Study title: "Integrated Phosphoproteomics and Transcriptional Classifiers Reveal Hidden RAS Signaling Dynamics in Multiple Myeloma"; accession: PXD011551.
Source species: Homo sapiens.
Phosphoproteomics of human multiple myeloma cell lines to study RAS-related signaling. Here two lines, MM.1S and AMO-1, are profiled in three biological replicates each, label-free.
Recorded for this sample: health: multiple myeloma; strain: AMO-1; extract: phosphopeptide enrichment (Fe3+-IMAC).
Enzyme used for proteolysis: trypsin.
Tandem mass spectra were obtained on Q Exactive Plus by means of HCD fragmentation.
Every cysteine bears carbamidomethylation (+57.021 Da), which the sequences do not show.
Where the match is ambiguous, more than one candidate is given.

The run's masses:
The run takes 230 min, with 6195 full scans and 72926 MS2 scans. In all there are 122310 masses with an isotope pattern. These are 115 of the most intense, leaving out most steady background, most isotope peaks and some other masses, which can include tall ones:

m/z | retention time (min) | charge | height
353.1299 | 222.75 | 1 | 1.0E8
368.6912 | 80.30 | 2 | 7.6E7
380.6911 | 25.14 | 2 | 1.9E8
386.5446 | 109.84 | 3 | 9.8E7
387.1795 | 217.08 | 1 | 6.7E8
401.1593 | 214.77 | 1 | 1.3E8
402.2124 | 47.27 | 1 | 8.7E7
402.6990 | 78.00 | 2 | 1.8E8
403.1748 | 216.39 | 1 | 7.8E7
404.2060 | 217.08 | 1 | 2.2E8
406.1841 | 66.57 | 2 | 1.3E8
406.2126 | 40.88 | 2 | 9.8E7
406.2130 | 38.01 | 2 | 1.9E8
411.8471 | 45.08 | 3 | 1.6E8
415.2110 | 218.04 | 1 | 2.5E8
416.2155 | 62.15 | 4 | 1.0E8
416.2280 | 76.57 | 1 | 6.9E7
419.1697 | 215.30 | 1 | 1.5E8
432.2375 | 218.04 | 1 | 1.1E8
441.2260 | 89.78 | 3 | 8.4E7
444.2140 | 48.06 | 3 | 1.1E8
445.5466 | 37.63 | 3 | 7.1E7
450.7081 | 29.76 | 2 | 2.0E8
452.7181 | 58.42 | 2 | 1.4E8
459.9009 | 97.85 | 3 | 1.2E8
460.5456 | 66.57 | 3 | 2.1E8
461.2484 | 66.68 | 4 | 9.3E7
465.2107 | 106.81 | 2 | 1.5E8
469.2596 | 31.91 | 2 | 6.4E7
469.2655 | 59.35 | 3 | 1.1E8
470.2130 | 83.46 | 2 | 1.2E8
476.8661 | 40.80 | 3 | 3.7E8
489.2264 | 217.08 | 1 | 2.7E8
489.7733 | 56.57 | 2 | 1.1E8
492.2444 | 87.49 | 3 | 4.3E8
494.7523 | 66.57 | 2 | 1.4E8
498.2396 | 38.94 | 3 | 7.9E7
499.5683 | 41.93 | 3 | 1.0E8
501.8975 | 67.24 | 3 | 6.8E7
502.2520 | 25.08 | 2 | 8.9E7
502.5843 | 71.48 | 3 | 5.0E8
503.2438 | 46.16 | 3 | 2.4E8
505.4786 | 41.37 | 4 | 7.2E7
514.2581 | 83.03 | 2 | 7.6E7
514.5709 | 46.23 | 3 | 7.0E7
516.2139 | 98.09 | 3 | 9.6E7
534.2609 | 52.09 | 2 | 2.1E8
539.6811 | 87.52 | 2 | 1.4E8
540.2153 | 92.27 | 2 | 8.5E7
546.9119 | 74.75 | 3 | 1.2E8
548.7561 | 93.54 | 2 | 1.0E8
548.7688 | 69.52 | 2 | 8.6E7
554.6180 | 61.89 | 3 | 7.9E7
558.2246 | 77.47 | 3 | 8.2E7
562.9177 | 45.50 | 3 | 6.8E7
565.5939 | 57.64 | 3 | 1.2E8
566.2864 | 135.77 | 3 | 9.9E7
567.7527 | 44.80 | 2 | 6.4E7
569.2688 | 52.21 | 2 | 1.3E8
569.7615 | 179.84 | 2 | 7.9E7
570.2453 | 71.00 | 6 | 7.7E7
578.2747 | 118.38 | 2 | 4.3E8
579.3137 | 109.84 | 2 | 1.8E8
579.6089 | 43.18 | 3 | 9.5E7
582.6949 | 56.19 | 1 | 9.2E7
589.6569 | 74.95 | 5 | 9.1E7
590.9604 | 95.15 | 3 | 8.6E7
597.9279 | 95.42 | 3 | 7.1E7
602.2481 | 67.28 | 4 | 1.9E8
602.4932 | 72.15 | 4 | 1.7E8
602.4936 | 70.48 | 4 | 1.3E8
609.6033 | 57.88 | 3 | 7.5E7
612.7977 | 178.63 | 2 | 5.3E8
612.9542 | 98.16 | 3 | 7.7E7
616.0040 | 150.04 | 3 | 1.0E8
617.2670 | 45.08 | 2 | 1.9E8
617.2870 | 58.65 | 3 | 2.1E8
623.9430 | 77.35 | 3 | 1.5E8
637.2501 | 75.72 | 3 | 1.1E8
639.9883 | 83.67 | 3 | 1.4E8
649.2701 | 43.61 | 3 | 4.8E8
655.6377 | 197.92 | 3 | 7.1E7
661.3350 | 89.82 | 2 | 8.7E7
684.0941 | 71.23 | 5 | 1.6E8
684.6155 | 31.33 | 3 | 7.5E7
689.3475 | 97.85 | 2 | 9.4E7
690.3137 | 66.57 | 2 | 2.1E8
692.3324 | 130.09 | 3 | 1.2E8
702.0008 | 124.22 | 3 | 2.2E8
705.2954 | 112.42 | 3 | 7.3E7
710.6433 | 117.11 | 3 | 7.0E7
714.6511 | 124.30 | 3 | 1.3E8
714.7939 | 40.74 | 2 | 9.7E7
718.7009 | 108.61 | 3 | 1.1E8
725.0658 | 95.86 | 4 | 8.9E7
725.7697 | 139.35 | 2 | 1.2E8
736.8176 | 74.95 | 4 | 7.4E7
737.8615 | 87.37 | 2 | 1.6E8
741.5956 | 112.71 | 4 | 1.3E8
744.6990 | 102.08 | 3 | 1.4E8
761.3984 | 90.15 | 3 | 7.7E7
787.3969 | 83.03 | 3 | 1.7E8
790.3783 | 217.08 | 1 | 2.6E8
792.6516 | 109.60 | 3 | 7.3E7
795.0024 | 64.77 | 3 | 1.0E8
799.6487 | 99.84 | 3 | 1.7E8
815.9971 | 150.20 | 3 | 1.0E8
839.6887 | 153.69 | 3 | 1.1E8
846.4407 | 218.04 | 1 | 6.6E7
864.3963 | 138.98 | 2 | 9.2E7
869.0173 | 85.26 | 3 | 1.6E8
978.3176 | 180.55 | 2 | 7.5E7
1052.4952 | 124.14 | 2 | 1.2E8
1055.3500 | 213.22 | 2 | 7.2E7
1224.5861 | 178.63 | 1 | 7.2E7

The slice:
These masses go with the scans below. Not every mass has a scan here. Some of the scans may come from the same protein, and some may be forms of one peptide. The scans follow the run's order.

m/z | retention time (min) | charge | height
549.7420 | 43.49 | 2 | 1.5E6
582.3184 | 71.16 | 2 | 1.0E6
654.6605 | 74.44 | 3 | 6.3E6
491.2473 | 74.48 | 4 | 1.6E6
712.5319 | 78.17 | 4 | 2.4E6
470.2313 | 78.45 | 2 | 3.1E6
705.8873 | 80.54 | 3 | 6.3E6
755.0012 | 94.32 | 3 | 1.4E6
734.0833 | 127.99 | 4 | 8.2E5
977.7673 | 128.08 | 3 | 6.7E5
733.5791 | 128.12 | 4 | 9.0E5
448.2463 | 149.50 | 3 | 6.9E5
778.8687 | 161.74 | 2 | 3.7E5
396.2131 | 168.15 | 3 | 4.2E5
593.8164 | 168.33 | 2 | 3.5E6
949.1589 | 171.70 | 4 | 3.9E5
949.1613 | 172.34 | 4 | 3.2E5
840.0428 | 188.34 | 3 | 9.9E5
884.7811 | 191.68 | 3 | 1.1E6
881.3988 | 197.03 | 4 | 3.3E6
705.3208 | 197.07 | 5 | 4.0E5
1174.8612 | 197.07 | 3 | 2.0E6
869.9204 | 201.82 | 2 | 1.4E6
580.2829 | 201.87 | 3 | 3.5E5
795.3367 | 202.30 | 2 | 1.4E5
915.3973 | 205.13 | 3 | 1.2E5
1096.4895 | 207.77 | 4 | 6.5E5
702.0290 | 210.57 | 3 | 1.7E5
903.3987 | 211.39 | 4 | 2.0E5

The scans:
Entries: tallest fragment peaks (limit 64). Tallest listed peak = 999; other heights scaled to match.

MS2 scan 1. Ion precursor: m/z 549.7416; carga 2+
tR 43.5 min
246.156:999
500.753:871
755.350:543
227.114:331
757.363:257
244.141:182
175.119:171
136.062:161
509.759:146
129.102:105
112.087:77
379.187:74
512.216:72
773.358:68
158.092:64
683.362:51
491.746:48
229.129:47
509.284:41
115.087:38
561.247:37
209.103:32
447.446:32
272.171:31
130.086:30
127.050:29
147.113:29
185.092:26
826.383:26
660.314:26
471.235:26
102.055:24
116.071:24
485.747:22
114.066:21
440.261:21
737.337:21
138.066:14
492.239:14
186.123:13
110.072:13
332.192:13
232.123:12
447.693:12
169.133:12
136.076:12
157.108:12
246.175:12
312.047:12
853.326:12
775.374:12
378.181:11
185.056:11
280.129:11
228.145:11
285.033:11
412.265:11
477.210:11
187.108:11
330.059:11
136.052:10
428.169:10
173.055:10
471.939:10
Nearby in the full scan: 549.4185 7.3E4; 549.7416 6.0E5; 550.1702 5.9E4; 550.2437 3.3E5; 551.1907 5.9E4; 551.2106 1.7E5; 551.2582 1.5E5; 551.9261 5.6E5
Marked peaks:
immonium R-NH3	112.087
y1-H2O	157.108
y1-NH3	158.092
y1	175.119
b2-NH3	227.114
y2-H2O	228.145
y2-NH3	229.129
b2	244.141
y2	246.156
b7-H3PO4 2+	378.181
y7-H3PO4 2+	379.187
a4	412.265
b4	440.261
precursor-H3PO4 2+	500.753
b5-H3PO4	509.284
y5-H3PO4	561.247
y6-H3PO4	660.314
b7-H3PO4	755.350
y7-H3PO4	757.363
b8-H3PO4	826.383
b7	853.326
Likeliest peptide: SRPVS[+79.9663]MDAR (0.99)
Protein: Serine/threonine-protein kinase 10 (STK10, O94804)

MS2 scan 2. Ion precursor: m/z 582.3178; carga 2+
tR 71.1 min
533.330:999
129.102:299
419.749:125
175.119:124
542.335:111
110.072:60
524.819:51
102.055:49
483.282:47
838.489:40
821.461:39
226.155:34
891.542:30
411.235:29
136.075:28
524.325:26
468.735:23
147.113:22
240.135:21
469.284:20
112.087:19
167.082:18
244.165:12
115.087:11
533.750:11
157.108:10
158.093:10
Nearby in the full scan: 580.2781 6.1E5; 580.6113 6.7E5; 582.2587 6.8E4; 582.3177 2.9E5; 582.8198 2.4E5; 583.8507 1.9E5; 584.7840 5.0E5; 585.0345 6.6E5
Marked peaks:
immonium E	102.055
immonium R-NH3	112.087
y1-H2O	157.108
y1-NH3	158.093
y1	175.119
y7-H3PO4 2+	419.749
y7 2+	468.735
y8-H3PO4 2+	469.284
precursor-H3PO4 2+	533.330
y7-H3PO4	838.489
b8-H3PO4	891.542
Likeliest peptide: KVPRVS[+79.9663]LER (0.90)
Protein: Transcription intermediary factor 1-beta (TRIM28, Q13263)

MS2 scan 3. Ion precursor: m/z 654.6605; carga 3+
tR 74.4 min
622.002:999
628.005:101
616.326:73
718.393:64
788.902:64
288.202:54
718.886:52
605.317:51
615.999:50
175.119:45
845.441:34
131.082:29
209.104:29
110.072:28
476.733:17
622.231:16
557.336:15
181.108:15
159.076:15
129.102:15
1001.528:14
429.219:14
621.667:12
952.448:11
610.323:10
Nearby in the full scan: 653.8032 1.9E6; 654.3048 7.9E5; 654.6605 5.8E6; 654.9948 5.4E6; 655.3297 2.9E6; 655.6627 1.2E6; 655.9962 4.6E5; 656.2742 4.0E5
Marked peaks:
a2	131.082
b2	159.076
y1	175.119
y2	288.202
b5	429.219
b11 2+	476.733
precursor-H3PO4 3+	622.002
y15-H3PO4 2+	718.393
b18-H3PO4 2+	788.902
b11	952.448
Likeliest peptide: SAGGRPGSGPQLGTGRGT[+79.9663]LR (0.50); else SAGGRPGSGPQLGT[+79.9663]GRGTLR (0.35)
Protein: PDZ domain-containing protein GIPC1 (GIPC1, O14908)

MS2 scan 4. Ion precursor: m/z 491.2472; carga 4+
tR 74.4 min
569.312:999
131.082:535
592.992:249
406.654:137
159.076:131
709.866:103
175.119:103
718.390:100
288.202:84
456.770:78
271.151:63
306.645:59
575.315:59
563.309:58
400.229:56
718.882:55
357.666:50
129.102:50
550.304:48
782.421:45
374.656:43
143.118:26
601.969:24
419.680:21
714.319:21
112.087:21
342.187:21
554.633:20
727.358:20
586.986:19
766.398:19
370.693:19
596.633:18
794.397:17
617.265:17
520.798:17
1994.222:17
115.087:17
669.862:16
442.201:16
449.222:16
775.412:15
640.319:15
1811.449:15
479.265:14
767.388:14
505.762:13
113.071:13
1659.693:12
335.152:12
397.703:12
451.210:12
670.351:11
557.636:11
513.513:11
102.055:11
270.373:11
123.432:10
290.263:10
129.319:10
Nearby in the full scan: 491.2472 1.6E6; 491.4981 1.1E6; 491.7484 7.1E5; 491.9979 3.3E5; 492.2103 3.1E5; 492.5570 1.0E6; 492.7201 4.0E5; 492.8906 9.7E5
Marked peaks:
immonium R-NH3	112.087
a2	131.082
b2	159.076
y1	175.119
internal GGR	271.151
y2	288.202
internal AGGR	342.187
y8-H3PO4 2+	400.229
y8 2+	449.222
y3-H2O	451.210
y9-H3PO4 2+	456.770
y9 2+	505.762
y10-H3PO4 2+	520.798
b19 3+	596.633
y18 3+	601.969
y14-H3PO4 2+	669.862
b16-H2O 2+	709.866
y15-H3PO4 2+	718.390
b16 2+	718.882
b9	727.358
y15 2+	767.388
Likeliest peptide: SAGGRPGSGPQLGTGRGT[+79.9663]LR (0.55); else SAGGRPGSGPQLGT[+79.9663]GRGTLR (0.40)
Protein: PDZ domain-containing protein GIPC1 (GIPC1, O14908)

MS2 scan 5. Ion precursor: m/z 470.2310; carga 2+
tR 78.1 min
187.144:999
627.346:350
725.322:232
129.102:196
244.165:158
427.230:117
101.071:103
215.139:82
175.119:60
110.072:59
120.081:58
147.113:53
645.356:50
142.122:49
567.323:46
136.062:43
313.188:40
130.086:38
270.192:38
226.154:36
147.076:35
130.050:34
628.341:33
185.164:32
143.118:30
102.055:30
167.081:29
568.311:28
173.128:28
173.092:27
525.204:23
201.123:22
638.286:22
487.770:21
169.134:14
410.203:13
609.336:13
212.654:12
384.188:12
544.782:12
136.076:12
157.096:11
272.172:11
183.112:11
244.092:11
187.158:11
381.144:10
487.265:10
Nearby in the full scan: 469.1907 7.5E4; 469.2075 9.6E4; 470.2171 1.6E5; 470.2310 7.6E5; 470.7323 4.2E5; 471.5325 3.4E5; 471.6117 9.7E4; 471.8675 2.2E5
Marked peaks:
y1-H2O	129.102
y1-NH3	130.086
y1	147.113
internal IS-CO	173.128
internal IS-H2O	183.112
a2	187.144
internal IS	201.123
b2	215.139
y2-H2O	226.154
y2	244.165
y3-H3PO4	313.188
y4-H3PO4	427.230
y4	525.204
y6-H3PO4	627.346
y5	638.286
y6	725.322
Likeliest peptide: TISINS[+79.9663]PK (0.99)
Protein: PHD and RING finger domain-containing protein 1 (PHRF1, Q9P1Y6)

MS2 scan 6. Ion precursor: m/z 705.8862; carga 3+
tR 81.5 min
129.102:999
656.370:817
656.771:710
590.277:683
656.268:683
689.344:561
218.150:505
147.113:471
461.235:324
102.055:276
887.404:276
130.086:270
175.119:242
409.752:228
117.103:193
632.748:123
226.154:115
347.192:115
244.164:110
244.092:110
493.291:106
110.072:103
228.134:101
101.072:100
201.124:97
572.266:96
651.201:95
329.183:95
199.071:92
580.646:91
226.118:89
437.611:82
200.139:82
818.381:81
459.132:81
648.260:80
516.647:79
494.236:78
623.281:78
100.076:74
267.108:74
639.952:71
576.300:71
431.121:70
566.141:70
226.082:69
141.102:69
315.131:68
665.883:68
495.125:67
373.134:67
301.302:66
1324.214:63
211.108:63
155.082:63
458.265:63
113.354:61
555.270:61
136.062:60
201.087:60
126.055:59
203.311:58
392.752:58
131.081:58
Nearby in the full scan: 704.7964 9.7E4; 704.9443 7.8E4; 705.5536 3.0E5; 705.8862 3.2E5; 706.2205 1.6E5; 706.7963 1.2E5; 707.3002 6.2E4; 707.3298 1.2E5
Marked peaks: no assignments
Likeliest peptide: none found

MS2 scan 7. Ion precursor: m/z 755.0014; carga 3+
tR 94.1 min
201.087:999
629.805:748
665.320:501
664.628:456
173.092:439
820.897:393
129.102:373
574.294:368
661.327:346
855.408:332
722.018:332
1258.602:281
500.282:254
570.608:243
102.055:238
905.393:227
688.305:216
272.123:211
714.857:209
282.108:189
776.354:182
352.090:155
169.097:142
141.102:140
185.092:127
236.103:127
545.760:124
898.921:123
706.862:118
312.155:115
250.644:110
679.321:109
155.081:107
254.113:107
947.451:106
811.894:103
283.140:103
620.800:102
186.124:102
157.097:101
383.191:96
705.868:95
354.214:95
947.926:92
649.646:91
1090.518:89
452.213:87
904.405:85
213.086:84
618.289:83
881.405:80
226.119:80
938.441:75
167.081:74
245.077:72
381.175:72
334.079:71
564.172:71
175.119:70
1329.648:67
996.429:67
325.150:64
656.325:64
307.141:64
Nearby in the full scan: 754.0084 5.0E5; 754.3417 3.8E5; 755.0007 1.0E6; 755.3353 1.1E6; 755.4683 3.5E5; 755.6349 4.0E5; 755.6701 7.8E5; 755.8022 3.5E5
Marked peaks:
immonium E	102.055
internal AP-CO	141.102
internal PS-CO	157.097
internal PS-H2O	167.081
internal AP	169.097
a2	173.092
y1	175.119
internal PS	185.092
internal GK	186.124
b2	201.087
internal PD	213.086
internal PAG	226.119
internal ED	245.077
b3-H2O	254.113
b3	272.123
internal PDV	312.155
internal PSS[+79.9663]-H2O	334.079
internal PSS[+79.9663]	352.090
internal PAGK	354.214
internal PDVA	383.191
y11 2+	545.760
internal PSS[+79.9663]PD	564.172
y6	574.294
y13-H2O 2+	620.800
y13 2+	629.805
y14-H2O 2+	656.325
y7	661.327
y20 3+	664.628
y14 2+	665.320
y21 3+	688.305
y15 2+	714.857
y8	776.354
y17-H2O 2+	811.894
y17 2+	820.897
y18-H3PO4 2+	855.408
y19-H3PO4 2+	898.921
y18 2+	904.405
y9	905.393
y20-H3PO4 2+	947.451
y20 2+	996.429
y11	1090.518
y13	1258.602
y14	1329.648
Likeliest peptide: AEAPSS[+79.9663]PDVAPAGKEDSPSASGR (0.99)
Protein: PHD and RING finger domain-containing protein 1 (PHRF1, Q9P1Y6)

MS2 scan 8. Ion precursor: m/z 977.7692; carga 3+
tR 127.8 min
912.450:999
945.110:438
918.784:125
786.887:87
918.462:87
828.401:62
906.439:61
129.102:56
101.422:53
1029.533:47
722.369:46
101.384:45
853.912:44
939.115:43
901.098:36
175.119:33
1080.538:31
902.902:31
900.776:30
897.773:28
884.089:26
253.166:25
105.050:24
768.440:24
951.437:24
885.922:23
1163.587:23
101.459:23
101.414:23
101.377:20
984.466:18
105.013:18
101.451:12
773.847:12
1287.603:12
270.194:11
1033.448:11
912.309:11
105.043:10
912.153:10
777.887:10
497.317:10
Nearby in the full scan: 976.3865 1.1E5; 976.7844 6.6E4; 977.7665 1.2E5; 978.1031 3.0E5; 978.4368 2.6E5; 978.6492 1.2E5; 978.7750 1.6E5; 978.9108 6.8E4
Marked peaks:
y1	175.119
b2-NH3	253.166
b2	270.194
b5	497.317
y13 2+	722.369
b8	768.440
b15-H3PO4 2+	773.847
y14-H2O 2+	777.887
y14 2+	786.887
y15-H3PO4 2+	828.401
y16-H3PO4 2+	885.922
b17-H3PO4 2+	902.902
precursor-H3PO4 3+	945.110
b18-H3PO4 2+	951.437
y10	1029.533
y19-H3PO4 2+	1033.448
b12-H3PO4	1080.538
y12	1287.603
Likeliest peptide: LRGAVAAEGAS[+79.9663]DT[+79.9663]EREEPTESQGLAAR (0.90)
Protein: PHD and RING finger domain-containing protein 1 (PHRF1, Q9P1Y6)

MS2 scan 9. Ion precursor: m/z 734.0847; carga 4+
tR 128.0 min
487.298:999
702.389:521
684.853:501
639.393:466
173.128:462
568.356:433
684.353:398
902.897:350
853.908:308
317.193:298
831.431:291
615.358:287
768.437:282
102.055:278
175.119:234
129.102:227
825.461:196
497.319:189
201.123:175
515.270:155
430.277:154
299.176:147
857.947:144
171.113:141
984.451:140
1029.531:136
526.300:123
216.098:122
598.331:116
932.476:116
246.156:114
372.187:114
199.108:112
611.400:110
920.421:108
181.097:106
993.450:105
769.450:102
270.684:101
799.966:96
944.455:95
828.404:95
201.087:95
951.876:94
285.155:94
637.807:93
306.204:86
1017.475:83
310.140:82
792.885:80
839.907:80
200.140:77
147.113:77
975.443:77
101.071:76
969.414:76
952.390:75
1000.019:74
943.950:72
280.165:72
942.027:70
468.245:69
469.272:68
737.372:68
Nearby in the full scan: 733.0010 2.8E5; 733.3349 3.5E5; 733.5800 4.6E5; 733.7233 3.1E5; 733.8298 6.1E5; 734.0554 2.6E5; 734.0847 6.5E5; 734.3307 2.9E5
Marked peaks:
immonium Q	101.071
immonium E	102.055
internal AV	171.113
y1	175.119
internal PT-H2O	181.097
internal PT	199.108
internal AE	201.087
internal SQ	216.098
y2	246.156
y3	317.193
y4	430.277
y5	487.298
b5	497.319
y10 2+	515.270
b6	568.356
y6-NH3	598.331
a7	611.400
y6	615.358
b7	639.393
y7	702.389
b8	768.437
b9	825.461
y15-H3PO4 2+	828.404
y8	831.431
b17-H3PO4 2+	902.897
y9	932.476
y17-H3PO4 2+	969.414
y10	1029.531
Likeliest peptide: LRGAVAAEGAS[+79.9663]DT[+79.9663]EREEPTESQGLAAR via the M+2 peak (0.90)
Protein: PHD and RING finger domain-containing protein 1 (PHRF1, Q9P1Y6)

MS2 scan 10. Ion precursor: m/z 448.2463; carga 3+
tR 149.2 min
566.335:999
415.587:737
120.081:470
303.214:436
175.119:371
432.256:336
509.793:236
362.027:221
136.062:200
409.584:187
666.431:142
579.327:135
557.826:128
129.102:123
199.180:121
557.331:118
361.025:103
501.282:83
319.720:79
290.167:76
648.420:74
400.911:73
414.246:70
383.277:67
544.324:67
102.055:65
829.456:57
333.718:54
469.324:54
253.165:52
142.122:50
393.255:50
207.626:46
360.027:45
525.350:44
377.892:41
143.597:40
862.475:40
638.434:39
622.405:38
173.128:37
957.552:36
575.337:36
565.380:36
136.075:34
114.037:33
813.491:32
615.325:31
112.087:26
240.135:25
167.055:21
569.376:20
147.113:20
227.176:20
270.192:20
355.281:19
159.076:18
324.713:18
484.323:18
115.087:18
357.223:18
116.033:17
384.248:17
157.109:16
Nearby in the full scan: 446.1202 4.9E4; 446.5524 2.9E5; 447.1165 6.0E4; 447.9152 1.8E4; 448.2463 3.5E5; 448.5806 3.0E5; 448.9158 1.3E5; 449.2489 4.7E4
Marked peaks:
immonium E	102.055
immonium R-NH3	112.087
immonium F	120.081
y2-NH3 2+	143.597
y1-H2O	157.109
y1	175.119
a2	199.180
y3-H2O 2+	207.626
b2	227.176
internal LR	270.192
y4 2+	290.167
y2	303.214
b6-H3PO4 2+	333.718
a3	355.281
b3	383.277
y3-H2O	414.246
precursor-H3PO4 3+	415.587
y3	432.256
y8-H3PO4 2+	509.793
b5-H3PO4	565.380
y9-H3PO4 2+	566.335
y4	579.327
y9 2+	615.325
b6-H3PO4	666.431
y7-H3PO4	862.475
Likeliest peptide: ILRLS[+79.9663]TFEKR (0.85); else ILRLST[+79.9663]FEKR (0.15)
Protein: Serine/threonine-protein kinase 10 (STK10, O94804)

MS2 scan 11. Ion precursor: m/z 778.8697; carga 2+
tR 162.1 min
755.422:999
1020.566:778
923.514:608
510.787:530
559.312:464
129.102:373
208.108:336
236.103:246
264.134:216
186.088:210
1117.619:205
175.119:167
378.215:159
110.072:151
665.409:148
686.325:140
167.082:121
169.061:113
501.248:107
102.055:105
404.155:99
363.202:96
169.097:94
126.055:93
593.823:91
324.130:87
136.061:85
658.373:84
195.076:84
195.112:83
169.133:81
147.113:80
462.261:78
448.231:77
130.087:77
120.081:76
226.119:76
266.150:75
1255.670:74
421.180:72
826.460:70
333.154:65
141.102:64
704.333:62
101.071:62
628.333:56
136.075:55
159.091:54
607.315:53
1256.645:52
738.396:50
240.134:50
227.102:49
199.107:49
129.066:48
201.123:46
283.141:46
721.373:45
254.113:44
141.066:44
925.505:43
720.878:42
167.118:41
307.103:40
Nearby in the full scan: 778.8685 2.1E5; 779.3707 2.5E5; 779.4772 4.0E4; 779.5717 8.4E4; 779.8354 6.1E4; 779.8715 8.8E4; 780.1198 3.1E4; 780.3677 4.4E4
Marked peaks:
immonium Q	101.071
internal PA-CO	141.102
internal PP-CO	167.118
b2-NH3	169.061
internal PA	169.097
y1	175.119
b2	186.088
internal PP	195.112
internal PPA	266.150
internal PPPA	363.202
y3	448.231
y8 2+	462.261
y9 2+	510.787
y10 2+	559.312
y11-H3PO4 2+	593.823
y5	658.373
y12 2+	686.325
b8-H3PO4	704.333
y6-NH3	738.396
y6	755.422
y7	826.460
y8	923.514
y9	1020.566
y10	1117.619
Likeliest peptide: GQSS[+79.9663]PPPAPPICLR (0.95)
Protein: WD repeat-containing protein 62 (WDR62, O43379)

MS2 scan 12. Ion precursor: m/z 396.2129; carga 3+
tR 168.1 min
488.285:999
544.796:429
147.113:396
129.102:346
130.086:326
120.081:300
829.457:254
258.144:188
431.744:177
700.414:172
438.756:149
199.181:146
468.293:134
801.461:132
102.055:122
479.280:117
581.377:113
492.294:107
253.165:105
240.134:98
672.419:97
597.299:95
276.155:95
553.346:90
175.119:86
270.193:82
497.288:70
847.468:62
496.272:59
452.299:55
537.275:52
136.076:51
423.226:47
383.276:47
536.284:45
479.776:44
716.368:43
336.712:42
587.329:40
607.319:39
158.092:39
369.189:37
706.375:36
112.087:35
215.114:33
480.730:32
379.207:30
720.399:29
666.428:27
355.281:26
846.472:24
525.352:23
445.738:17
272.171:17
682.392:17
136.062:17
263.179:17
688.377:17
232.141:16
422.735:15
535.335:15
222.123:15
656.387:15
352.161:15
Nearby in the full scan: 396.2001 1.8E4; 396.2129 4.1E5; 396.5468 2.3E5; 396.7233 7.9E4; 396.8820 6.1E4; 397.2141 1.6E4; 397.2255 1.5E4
Compared with scan 10, this peptide measures about 156.10 Da lighter. Recurring here: scan 10's b3. Moved by the same mass, divided by the ion's charge: that scan's y2 to 147.113 (y1 here), y3 to 276.155 (y2 here), y4 to 423.226 (y3 here), y9 2+ to 537.275 (y8 2+ here).
Marked peaks:
immonium E	102.055
immonium R-NH3	112.087
immonium F	120.081
y1-H2O	129.102
y1-NH3	130.086
y1	147.113
a2	199.181
y2-H2O	258.144
internal LR	270.193
y2	276.155
a3	355.281
b3	383.276
y3	423.226
y7-H3PO4 2+	431.744
y7 2+	480.730
y8-H3PO4 2+	488.285
y8 2+	537.275
b6-H3PO4	666.428
y6-H3PO4	706.375
Likeliest peptide: ILRLS[+79.9663]TFEK (0.70); else ILRLST[+79.9663]FEK (0.30)
Protein: Serine/threonine-protein kinase 10 (STK10, O94804)

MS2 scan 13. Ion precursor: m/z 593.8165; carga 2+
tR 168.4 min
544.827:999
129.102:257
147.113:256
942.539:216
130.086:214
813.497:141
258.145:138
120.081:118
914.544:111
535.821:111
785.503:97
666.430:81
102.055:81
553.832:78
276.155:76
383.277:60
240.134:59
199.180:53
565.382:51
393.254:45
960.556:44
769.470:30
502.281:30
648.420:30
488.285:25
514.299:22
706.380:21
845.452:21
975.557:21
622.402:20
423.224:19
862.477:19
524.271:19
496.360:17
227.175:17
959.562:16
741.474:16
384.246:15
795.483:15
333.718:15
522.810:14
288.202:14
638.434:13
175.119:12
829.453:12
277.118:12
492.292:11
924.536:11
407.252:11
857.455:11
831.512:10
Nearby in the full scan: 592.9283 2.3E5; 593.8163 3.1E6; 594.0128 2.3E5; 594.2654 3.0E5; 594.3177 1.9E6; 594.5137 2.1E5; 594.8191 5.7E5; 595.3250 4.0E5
Relative to scan 10, this peptide measures about 156.10 Da lighter. The peaks in common include that scan's b2 and b3. Moved by the same mass: scan 10's y2 to 147.113 (y1 here), y3 to 276.155 (y2 here), y4 to 423.224 (y3 here).
Marked peaks:
immonium E	102.055
immonium F	120.081
y1-H2O	129.102
y1-NH3	130.086
y1	147.113
a2	199.180
b2	227.175
y2-H2O	258.145
y2	276.155
internal FE	277.118
b6-H3PO4 2+	333.718
b3	383.277
b7-H3PO4 2+	407.252
y3	423.224
y8-H3PO4 2+	488.285
b4	496.360
y4	524.271
precursor-H3PO4 2+	544.827
b5-H3PO4	565.382
b6-H3PO4	666.430
y6-H3PO4	706.380
b7-H3PO4	813.497
y7-H3PO4	862.477
b8-H3PO4	942.539
y8-H3PO4	975.557
Likeliest peptide: ILRLS[+79.9663]TFEK (0.98)
Protein: Serine/threonine-protein kinase 10 (STK10, O94804)

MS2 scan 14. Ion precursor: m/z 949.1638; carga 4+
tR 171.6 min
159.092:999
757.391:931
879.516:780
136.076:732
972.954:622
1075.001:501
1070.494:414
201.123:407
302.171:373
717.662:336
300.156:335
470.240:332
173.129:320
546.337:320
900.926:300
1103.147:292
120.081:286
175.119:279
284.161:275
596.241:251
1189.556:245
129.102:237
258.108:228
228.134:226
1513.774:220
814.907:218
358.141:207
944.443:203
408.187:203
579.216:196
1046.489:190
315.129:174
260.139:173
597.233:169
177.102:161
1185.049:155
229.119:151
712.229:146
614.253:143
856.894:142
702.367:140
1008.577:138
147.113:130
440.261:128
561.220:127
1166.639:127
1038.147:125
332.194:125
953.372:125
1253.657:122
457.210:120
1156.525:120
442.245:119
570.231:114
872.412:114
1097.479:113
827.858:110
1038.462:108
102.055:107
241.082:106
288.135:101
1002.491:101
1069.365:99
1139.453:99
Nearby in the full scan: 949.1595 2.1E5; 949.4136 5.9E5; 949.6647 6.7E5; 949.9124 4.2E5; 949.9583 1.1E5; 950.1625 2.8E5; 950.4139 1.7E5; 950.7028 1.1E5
Marked peaks:
immonium E	102.055
immonium F	120.081
immonium Y	136.076
y1	175.119
internal EV-CO	201.123
internal VQ	228.134
internal EV	229.119
internal QE	258.108
internal QEG	315.129
internal PME	358.141
y8 2+	440.261
internal PMEV	457.210
y5	546.337
b7-H3PO4	614.253
b7	712.229
y14 2+	757.391
y15 2+	814.907
y16 2+	872.412
y8	879.516
y17 2+	900.926
y18 2+	944.443
y19 2+	972.954
y20 2+	1046.489
b10	1069.365
y21 2+	1075.001
y22 2+	1156.525
y11	1166.639
y23 2+	1185.049
y12	1253.657
y14	1513.774
Likeliest peptide: QGS[+79.9663]GSSQPMEVQEGYGFGSGDDPYSSAEPHVSGVKR (0.35); else QGSGS[+79.9663]SQPMEVQEGYGFGSGDDPYSSAEPHVSGVKR (0.35); else QGSGSS[+79.9663]QPMEVQEGYGFGSGDDPYSSAEPHVSGVKR (0.20)
Protein: Transcription intermediary factor 1-beta (TRIM28, Q13263)

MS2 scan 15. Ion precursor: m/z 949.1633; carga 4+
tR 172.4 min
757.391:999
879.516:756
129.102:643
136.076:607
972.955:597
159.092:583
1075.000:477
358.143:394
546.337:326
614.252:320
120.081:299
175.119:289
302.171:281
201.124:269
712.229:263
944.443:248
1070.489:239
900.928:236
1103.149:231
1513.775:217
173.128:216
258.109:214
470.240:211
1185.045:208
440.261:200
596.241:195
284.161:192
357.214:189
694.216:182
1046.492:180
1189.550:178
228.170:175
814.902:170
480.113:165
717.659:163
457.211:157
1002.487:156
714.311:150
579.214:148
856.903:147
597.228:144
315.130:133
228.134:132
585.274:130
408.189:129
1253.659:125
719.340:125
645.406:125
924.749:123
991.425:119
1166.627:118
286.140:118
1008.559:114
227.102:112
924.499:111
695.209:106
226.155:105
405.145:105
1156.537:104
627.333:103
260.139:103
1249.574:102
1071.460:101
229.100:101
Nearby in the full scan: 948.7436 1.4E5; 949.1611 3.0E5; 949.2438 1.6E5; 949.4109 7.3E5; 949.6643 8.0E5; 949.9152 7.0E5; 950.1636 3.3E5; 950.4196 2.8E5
Marked peaks:
immonium F	120.081
immonium Y	136.076
y1	175.119
internal EP	227.102
internal VQ	228.134
internal VK	228.170
internal PM	229.100
internal QE	258.109
internal QEG	315.130
internal PME	358.143
y8 2+	440.261
internal PMEV	457.211
b5-NH3	480.113
y5	546.337
internal PMEVQ	585.274
b7-H3PO4	614.252
y12 2+	627.333
y6	645.406
b7-H2O	694.216
b7-NH3	695.209
b7	712.229
internal PMEVQE	714.311
y14 2+	757.391
y15 2+	814.902
y8	879.516
y17 2+	900.928
y18 2+	944.443
y19 2+	972.955
y9	1008.559
y20 2+	1046.492
y21 2+	1075.000
y22 2+	1156.537
y11	1166.627
y23 2+	1185.045
y24 2+	1249.574
y12	1253.659
y14	1513.775
Likeliest peptide: QGS[+79.9663]GSSQPMEVQEGYGFGSGDDPYSSAEPHVSGVKR (0.60); else QGSGS[+79.9663]SQPMEVQEGYGFGSGDDPYSSAEPHVSGVKR (0.30)
Protein: Transcription intermediary factor 1-beta (TRIM28, Q13263)

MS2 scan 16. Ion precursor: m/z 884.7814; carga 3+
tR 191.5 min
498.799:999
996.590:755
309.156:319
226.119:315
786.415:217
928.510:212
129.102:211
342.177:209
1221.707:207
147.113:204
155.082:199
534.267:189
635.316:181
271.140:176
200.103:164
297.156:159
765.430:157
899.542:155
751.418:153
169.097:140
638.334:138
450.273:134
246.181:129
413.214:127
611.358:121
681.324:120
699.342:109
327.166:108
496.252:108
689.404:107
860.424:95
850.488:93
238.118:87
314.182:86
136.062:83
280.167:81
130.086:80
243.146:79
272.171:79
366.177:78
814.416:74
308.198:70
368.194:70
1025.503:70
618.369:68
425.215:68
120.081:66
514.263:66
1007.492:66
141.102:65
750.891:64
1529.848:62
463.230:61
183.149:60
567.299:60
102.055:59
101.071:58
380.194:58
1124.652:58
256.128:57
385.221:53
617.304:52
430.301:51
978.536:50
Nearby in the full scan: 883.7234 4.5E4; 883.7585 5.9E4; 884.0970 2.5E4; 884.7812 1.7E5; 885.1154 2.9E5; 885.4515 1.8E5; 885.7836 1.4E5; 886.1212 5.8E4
Marked peaks:
a2	101.071
y1-H2O	129.102
y1-NH3	130.086
internal AP-CO	141.102
y1	147.113
internal PG	155.082
internal AP	169.097
b3	200.103
internal QP	226.119
internal PGT-H2O	238.118
a4	243.146
y2	246.181
internal PGT	256.128
b4	271.140
internal APAG	297.156
internal PPL	308.198
a5	314.182
internal PGTA	327.166
b5	342.177
a6	385.221
b6	413.214
y4	430.301
y9 2+	450.273
b7-H2O	496.252
y10 2+	498.799
b7	514.263
internal PPLAGM	567.299
y13 2+	611.358
y6	618.369
y7	689.404
b9	699.342
y17-H3PO4 2+	765.430
y17 2+	814.416
y9	899.542
y21-H3PO4 2+	928.510
y10	996.590
b13-H2O	1007.492
b13	1025.503
y12	1124.652
y13	1221.707
y17-H3PO4	1529.848
Likeliest peptide: GAAAAATGQPGTAPAGT[+79.9663]PGAPPLAGMAIVK (0.99)
Protein: Transcription intermediary factor 1-beta (TRIM28, Q13263)

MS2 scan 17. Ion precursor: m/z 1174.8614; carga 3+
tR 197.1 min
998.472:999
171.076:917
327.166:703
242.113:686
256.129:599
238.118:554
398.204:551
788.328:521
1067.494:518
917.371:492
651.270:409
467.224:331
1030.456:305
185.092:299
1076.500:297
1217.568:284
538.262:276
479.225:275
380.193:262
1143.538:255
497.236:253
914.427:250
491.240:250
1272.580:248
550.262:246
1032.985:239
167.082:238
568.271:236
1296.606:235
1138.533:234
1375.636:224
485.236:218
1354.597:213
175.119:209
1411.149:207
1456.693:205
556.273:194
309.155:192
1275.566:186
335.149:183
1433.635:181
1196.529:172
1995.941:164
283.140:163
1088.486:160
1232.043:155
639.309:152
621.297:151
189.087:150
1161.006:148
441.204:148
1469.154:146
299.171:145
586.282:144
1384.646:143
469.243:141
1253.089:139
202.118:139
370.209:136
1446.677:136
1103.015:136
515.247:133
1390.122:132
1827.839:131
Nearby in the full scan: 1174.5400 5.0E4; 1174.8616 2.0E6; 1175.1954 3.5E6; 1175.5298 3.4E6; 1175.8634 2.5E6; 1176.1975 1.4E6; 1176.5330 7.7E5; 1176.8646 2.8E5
Marked peaks:
internal PS-H2O	167.082
b2-H2O	171.076
y1	175.119
internal PS	185.092
b2	189.087
internal APS-H2O	238.118
b3-H2O	242.113
internal APS	256.129
internal PAGG	283.140
internal APSA	327.166
y2	335.149
internal LEH	380.193
internal PSAAA	398.204
internal PSAAAS	485.236
y4	491.240
b6-H2O	497.236
b6	515.247
b7-H2O	568.271
b7	586.282
b8-H2O	639.309
y5	651.270
y6	788.328
y17 2+	914.427
y7	917.371
y19 2+	998.472
y8	1030.456
y20-H3PO4 2+	1032.985
y21-H3PO4 2+	1076.500
y34 3+	1088.486
y9	1143.538
y22 2+	1161.006
y23 2+	1196.529
y24 2+	1232.043
y10	1272.580
y25 2+	1275.566
y27 2+	1354.597
y29-H3PO4 2+	1384.646
y28 2+	1390.122
y29 2+	1433.635
y12	1456.693
y30 2+	1469.154
y17	1827.839
y19	1995.941
Likeliest peptide: STAPSAAASASASAAASS[+79.9663]PAGGGAEALELLEHCGVCR (0.95)
Protein: Transcription intermediary factor 1-beta (TRIM28, Q13263)

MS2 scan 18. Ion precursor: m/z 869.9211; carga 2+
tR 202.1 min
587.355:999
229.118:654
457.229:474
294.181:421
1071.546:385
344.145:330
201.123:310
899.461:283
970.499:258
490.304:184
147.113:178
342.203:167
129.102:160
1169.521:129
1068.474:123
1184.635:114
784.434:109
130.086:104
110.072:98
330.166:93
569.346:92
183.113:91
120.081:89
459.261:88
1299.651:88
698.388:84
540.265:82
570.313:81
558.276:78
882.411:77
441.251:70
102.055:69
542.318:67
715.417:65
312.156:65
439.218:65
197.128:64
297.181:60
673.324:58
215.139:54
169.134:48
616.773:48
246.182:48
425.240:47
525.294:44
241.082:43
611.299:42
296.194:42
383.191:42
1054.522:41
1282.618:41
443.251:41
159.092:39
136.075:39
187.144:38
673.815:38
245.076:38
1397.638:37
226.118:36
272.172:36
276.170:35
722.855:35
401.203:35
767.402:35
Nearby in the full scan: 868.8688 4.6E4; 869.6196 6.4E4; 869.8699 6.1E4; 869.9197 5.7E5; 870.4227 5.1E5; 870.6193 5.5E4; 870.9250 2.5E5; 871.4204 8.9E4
Marked peaks:
immonium F	120.081
y1-H2O	129.102
y1-NH3	130.086
y1	147.113
internal PV-CO	169.134
internal LT-CO	187.144
internal PV	197.128
a2	201.123
internal LT	215.139
internal QP	226.118
b2	229.118
y2-H2O	276.170
y2	294.181
internal DLT-H2O	312.156
internal DLT	330.166
b3	342.203
internal DLD	344.145
internal DLTA	401.203
b4-H2O	439.218
internal PPVF	441.251
internal LDLT	443.251
b4	457.229
y4	490.304
a5	542.318
b5	570.313
y5	587.355
y6-NH3	698.388
y6	715.417
y7-H3PO4	784.434
y7	882.411
y8-H3PO4	899.461
y9-H3PO4	970.499
y9	1068.474
y10-H3PO4	1071.546
y10	1169.521
y11-H3PO4	1184.635
y11	1282.618
y12-H3PO4	1299.651
y12	1397.638
Likeliest peptide: LDLDLTADS[+79.9663]QPPVFK (0.99)
Protein: Transcription intermediary factor 1-beta (TRIM28, Q13263)

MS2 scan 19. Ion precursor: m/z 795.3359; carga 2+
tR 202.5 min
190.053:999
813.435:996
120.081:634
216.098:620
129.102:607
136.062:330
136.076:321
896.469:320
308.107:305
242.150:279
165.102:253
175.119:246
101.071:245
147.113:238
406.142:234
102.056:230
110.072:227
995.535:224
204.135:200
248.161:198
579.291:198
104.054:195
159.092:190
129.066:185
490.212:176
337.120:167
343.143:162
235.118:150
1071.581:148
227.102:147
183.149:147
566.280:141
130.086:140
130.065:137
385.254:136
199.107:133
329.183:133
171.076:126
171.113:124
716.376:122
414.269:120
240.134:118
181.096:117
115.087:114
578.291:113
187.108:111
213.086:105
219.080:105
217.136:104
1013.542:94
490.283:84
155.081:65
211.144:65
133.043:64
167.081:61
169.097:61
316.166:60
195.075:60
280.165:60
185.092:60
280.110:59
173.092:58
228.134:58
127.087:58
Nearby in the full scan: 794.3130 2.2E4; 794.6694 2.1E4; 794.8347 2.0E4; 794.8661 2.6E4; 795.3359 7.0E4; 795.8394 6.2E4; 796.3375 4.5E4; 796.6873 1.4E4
Marked peaks:
immonium E	102.056
immonium M	104.054
immonium F	120.081
y1-H2O	129.102
y1-NH3	130.086
immonium C(cam)	133.043
y1	147.113
b1	190.053
y2	248.161
b2	337.120
y4	490.283
internal PPELE	566.280
y10-H3PO4 2+	578.291
y6	716.376
y7	813.435
y8-H3PO4	896.469
y9-H3PO4	995.535
Likeliest peptide: [+42.0106]-M[+15.9949]FCVT[+79.9663]PPELETK (0.99)
Protein: Phosphoribosyl pyrophosphate synthase-associated protein 2 (PRPSAP2, O60256)

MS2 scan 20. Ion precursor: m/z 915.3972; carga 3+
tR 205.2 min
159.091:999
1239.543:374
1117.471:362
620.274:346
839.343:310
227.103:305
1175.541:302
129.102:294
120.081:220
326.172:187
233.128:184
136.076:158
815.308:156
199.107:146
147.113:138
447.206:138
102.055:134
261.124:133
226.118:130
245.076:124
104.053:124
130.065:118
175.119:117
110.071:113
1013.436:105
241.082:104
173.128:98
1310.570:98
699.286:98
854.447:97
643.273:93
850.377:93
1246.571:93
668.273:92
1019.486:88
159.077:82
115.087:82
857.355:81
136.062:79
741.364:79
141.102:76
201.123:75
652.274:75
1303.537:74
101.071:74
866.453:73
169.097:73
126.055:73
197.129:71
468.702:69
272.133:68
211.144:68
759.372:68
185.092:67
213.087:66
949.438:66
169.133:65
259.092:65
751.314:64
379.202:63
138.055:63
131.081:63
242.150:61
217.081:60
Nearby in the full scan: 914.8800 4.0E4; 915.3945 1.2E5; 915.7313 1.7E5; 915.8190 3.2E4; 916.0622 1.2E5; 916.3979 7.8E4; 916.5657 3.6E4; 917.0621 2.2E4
Marked peaks:
immonium E	102.055
immonium M	104.053
immonium F	120.081
y1-H2O	129.102
internal GT-CO	131.081
immonium Y	136.076
internal AP-CO	141.102
y1	147.113
internal GT	159.077
immonium W	159.091
internal AP	169.097
internal TP	199.107
internal PE	227.103
y2-NH3	261.124
b2	272.133
internal PEV	326.172
y3	379.202
internal PYW	447.206
b8-H2O 2+	468.702
y10 2+	620.274
b10-H2O 2+	643.273
b10 2+	652.274
y5	668.273
b5	699.286
y6-CH4SO	751.314
b7-H3PO4	759.372
y6	815.308
b7-H2O	839.343
y7-CH4SO	850.377
b7	857.355
y8	1013.436
b9-H3PO4	1019.486
b9	1117.471
y10-CH4SO	1175.541
y10	1239.543
y11-CH4SO	1246.571
b10	1303.537
y11	1310.570
Likeliest peptide: RDS[+79.9663]FIGTPYWMAPEVVM[+15.9949]CETMK (0.95)
Protein: Serine/threonine-protein kinase 10 (STK10, O94804)

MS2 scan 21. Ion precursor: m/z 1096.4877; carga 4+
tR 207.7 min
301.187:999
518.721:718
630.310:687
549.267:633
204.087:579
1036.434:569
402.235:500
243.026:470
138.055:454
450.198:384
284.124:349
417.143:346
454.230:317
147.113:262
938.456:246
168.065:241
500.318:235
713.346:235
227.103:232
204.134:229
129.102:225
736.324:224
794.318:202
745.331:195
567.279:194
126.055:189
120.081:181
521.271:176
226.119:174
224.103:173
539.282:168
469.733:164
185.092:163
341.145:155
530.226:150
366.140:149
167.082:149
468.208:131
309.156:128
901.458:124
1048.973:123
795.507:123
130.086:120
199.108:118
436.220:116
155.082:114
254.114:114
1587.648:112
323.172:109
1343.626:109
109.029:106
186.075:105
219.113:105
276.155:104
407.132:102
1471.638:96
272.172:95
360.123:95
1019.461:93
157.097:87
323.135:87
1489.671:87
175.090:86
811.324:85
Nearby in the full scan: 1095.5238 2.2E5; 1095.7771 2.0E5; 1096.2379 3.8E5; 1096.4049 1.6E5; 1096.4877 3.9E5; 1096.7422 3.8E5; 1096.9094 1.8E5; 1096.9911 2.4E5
Marked peaks:
immonium F	120.081
y1-H2O	129.102
y1-NH3	130.086
y1	147.113
b2	219.113
internal AGP	226.119
y2	276.155
internal PEG	284.124
internal PQT[+79.9663]	407.132
internal PEGPS	468.208
y8-H3PO4 2+	469.733
y8 2+	518.721
internal PEGPSV	567.279
y5	630.310
y6-H3PO4	713.346
y13-H3PO4 2+	745.331
y13 2+	794.318
y6	811.324
b8	901.458
y8-H3PO4	938.456
y8	1036.434
b20-H2O 2+	1048.973
b13	1343.626
y13-H3PO4	1489.671
y13	1587.648
Likeliest peptide: FATSLPHFPGCAGPTEDELSLPEGPSVPS[+79.9663]SSLPQT[+79.9663]PEQEK via the M+2 peak (0.25); else FATSLPHFPGCAGPTEDELSLPEGPSVPSS[+79.9663]SLPQT[+79.9663]PEQEK via the M+2 peak (0.20); else FATSLPHFPGCAGPTEDELSLPEGPSVPSSS[+79.9663]LPQT[+79.9663]PEQEK via the M+2 peak (0.10)
Protein: WD repeat-containing protein 62 (WDR62, O43379), if the peptide is right

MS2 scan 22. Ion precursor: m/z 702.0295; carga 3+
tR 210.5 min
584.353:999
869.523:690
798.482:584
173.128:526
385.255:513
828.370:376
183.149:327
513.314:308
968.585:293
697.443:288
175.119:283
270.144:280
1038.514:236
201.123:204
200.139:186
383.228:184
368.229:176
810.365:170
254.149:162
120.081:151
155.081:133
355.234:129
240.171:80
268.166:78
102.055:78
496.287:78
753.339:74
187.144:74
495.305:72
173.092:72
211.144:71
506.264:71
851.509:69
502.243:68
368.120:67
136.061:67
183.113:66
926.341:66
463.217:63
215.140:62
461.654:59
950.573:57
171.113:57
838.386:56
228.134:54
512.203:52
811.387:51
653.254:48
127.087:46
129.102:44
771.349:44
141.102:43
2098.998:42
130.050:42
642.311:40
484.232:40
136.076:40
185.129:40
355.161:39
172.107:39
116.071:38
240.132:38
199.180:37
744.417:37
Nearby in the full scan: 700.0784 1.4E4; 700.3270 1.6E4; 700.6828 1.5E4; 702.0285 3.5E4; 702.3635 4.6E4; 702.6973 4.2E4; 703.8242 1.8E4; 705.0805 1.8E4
Marked peaks:
immonium E	102.055
internal GP-CO	127.087
internal GP	155.081
internal LG	171.113
internal AT	173.092
a2	173.128
y1	175.119
b2-H2O	183.113
internal PI-CO	183.149
internal LA	185.129
internal TL-CO	187.144
b2	201.123
internal PI	211.144
internal TL	215.140
internal GPI	268.166
b3-H3PO4	270.144
b3	368.120
y3-NH3	368.229
b4-H3PO4	383.228
y3	385.255
y4-H2O	495.305
y4-NH3	496.287
y4	513.314
y5	584.353
b7-H3PO4	642.311
b6	653.254
y6	697.443
b8-H3PO4	771.349
y7	798.482
b9-H3PO4	828.370
y8-H2O	851.509
y8	869.523
b9	926.341
y9-H2O	950.573
y9	968.585
b11-H3PO4	1038.514
Likeliest peptide: SIS[+79.9663]LGDSEGPIVATLAQPLR (0.85); else S[+79.9663]ISLGDSEGPIVATLAQPLR (0.10)
Protein: WD repeat-containing protein 62 (WDR62, O43379)

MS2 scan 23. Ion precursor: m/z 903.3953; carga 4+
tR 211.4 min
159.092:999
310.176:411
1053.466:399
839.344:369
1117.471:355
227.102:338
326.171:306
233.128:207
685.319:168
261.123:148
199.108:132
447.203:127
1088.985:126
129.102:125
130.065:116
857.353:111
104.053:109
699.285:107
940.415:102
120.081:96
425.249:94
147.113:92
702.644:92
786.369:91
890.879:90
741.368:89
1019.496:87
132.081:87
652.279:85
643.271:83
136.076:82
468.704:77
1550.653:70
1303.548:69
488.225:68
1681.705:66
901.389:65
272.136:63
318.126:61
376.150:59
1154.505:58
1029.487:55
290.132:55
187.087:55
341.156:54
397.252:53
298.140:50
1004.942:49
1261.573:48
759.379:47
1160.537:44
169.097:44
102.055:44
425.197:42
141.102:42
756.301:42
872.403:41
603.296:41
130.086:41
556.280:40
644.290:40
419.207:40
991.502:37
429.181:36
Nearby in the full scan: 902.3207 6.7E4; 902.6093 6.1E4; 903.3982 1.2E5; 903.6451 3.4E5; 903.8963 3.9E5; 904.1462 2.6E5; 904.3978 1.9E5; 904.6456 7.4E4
Relative to scan 20, the neutral mass is about 866.38 Da heavier. The peaks in common include scan 20's b2, b5, b7, b9, b10, b10 2+ and y1. Shifted by that mass, divided by the ion's charge: scan 20's y6 to 1681.705 (y13 here), y10 2+ to 1053.466 (y17 2+ here).
Marked peaks:
immonium E	102.055
immonium M	104.053
immonium F	120.081
y1-H2O	129.102
y1-NH3	130.086
immonium Y	136.076
internal AP-CO	141.102
y1	147.113
immonium W	159.092
internal AP	169.097
internal TP	199.108
internal PE	227.102
internal PY-CO	233.128
internal PY	261.123
b2	272.136
internal WM-CO	290.132
internal APE	298.140
y2	310.176
internal WM	318.126
internal PEV	326.171
b3-H3PO4	341.156
internal PYD	376.150
y3	425.197
b7 2+	429.181
internal PYW	447.203
b8-H2O 2+	468.704
b4-H3PO4	488.225
internal PEVVM	556.280
b10-H3PO4 2+	603.296
b10-H2O 2+	643.271
b10 2+	652.279
y5	685.319
b5	699.285
y17 3+	702.644
b6	756.301
b7-H3PO4	759.379
y6	786.369
b7-H2O	839.344
b7	857.353
y14 2+	890.879
y7	901.389
y15 2+	940.415
y16 2+	1004.942
b9-H3PO4	1019.496
y8	1029.487
y17 2+	1053.466
y18 2+	1088.985
b9	1117.471
y19 2+	1154.505
y9	1160.537
y10	1261.573
b10	1303.548
y12	1550.653
y13	1681.705
Likeliest peptide: RDS[+79.9663]FIGTPYWMAPEVVMCETMKDTPYDYK (0.99)
Protein: Serine/threonine-protein kinase 10 (STK10, O94804)

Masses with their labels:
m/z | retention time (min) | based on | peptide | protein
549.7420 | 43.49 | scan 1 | SRPVS[+79.9663]MDAR | STK10
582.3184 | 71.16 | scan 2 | KVPRVS[+79.9663]LER | TRIM28
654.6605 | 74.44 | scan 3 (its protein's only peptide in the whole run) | SAGGRPGSGPQLGTGRGT[+79.9663]LR (site uncertain) | GIPC1 (rests on one peptide)
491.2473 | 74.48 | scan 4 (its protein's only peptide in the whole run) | SAGGRPGSGPQLGTGRGT[+79.9663]LR (site uncertain) | GIPC1 (rests on one peptide)
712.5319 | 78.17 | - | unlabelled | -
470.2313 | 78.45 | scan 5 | TISINS[+79.9663]PK | PHRF1
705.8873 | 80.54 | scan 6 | unlabelled | -
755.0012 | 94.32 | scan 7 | AEAPSS[+79.9663]PDVAPAGKEDSPSASGR | PHRF1
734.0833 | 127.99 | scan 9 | LRGAVAAEGAS[+79.9663]DT[+79.9663]EREEPTESQGLAAR via the M+2 peak | PHRF1
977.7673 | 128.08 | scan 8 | LRGAVAAEGAS[+79.9663]DT[+79.9663]EREEPTESQGLAAR | PHRF1
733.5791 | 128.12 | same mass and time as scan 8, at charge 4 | LRGAVAAEGAS[+79.9663]DT[+79.9663]EREEPTESQGLAAR | PHRF1
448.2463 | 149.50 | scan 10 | ILRLS[+79.9663]TFEKR (site uncertain) | STK10
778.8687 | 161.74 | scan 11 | GQSS[+79.9663]PPPAPPICLR | WDR62
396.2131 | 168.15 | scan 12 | ILRLS[+79.9663]TFEK (site uncertain) | STK10
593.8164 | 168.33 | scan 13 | ILRLS[+79.9663]TFEK | STK10
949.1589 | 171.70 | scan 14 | QGS[+79.9663]GSSQPMEVQEGYGFGSGDDPYSSAEPHVSGVKR (site uncertain) | TRIM28
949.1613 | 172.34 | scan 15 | QGS[+79.9663]GSSQPMEVQEGYGFGSGDDPYSSAEPHVSGVKR (site uncertain) | TRIM28
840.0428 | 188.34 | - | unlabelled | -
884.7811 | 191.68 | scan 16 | GAAAAATGQPGTAPAGT[+79.9663]PGAPPLAGMAIVK | TRIM28
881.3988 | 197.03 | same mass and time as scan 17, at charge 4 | STAPSAAASASASAAASS[+79.9663]PAGGGAEALELLEHCGVCR | TRIM28
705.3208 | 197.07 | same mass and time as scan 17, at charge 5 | STAPSAAASASASAAASS[+79.9663]PAGGGAEALELLEHCGVCR | TRIM28
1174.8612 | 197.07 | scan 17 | STAPSAAASASASAAASS[+79.9663]PAGGGAEALELLEHCGVCR | TRIM28
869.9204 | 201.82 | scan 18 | LDLDLTADS[+79.9663]QPPVFK | TRIM28
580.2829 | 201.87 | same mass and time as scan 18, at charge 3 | LDLDLTADS[+79.9663]QPPVFK | TRIM28
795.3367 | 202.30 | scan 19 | [+42.0106]-M[+15.9949]FCVT[+79.9663]PPELETK | PRPSAP2
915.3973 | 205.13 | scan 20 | RDS[+79.9663]FIGTPYWMAPEVVM[+15.9949]CETMK | STK10
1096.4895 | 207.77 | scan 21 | FATSLPHFPGCAGPTEDELSLPEGPSVPS[+79.9663]SSLPQT[+79.9663]PEQEK via the M+2 peak (only a guess) | WDR62, if the peptide is right
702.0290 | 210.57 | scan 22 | SIS[+79.9663]LGDSEGPIVATLAQPLR (site uncertain) | WDR62
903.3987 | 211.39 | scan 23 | RDS[+79.9663]FIGTPYWMAPEVVMCETMKDTPYDYK | STK10

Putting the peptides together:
- Scans 1, 10, 12, 13, 20 and 23: 5 peptides of Serine/threonine-protein kinase 10 (STK10, O94804). These scans cover residues 9-18, 189-217 and 413-421 of its 968 residues.
- Scans 2, 14, 15, 16, 17 and 18: 5 peptides of Transcription intermediary factor 1-beta (TRIM28, Q13263). These scans cover residues 33-69, 435-470, 484-507 and 525-554 of its 835 residues.
- Scans 5, 7, 8 and 9: 3 peptides of PHD and RING finger domain-containing protein 1 (PHRF1, Q9P1Y6). These scans cover residues 862-869, 905-931 and 1355-1377 of its 1649 residues.
- Scans 11 and 22: 2 peptides of WD repeat-containing protein 62 (WDR62, O43379). These scans cover residues 30-43 and 1226-1245 of its 1518 residues. Scan 21 may belong here too.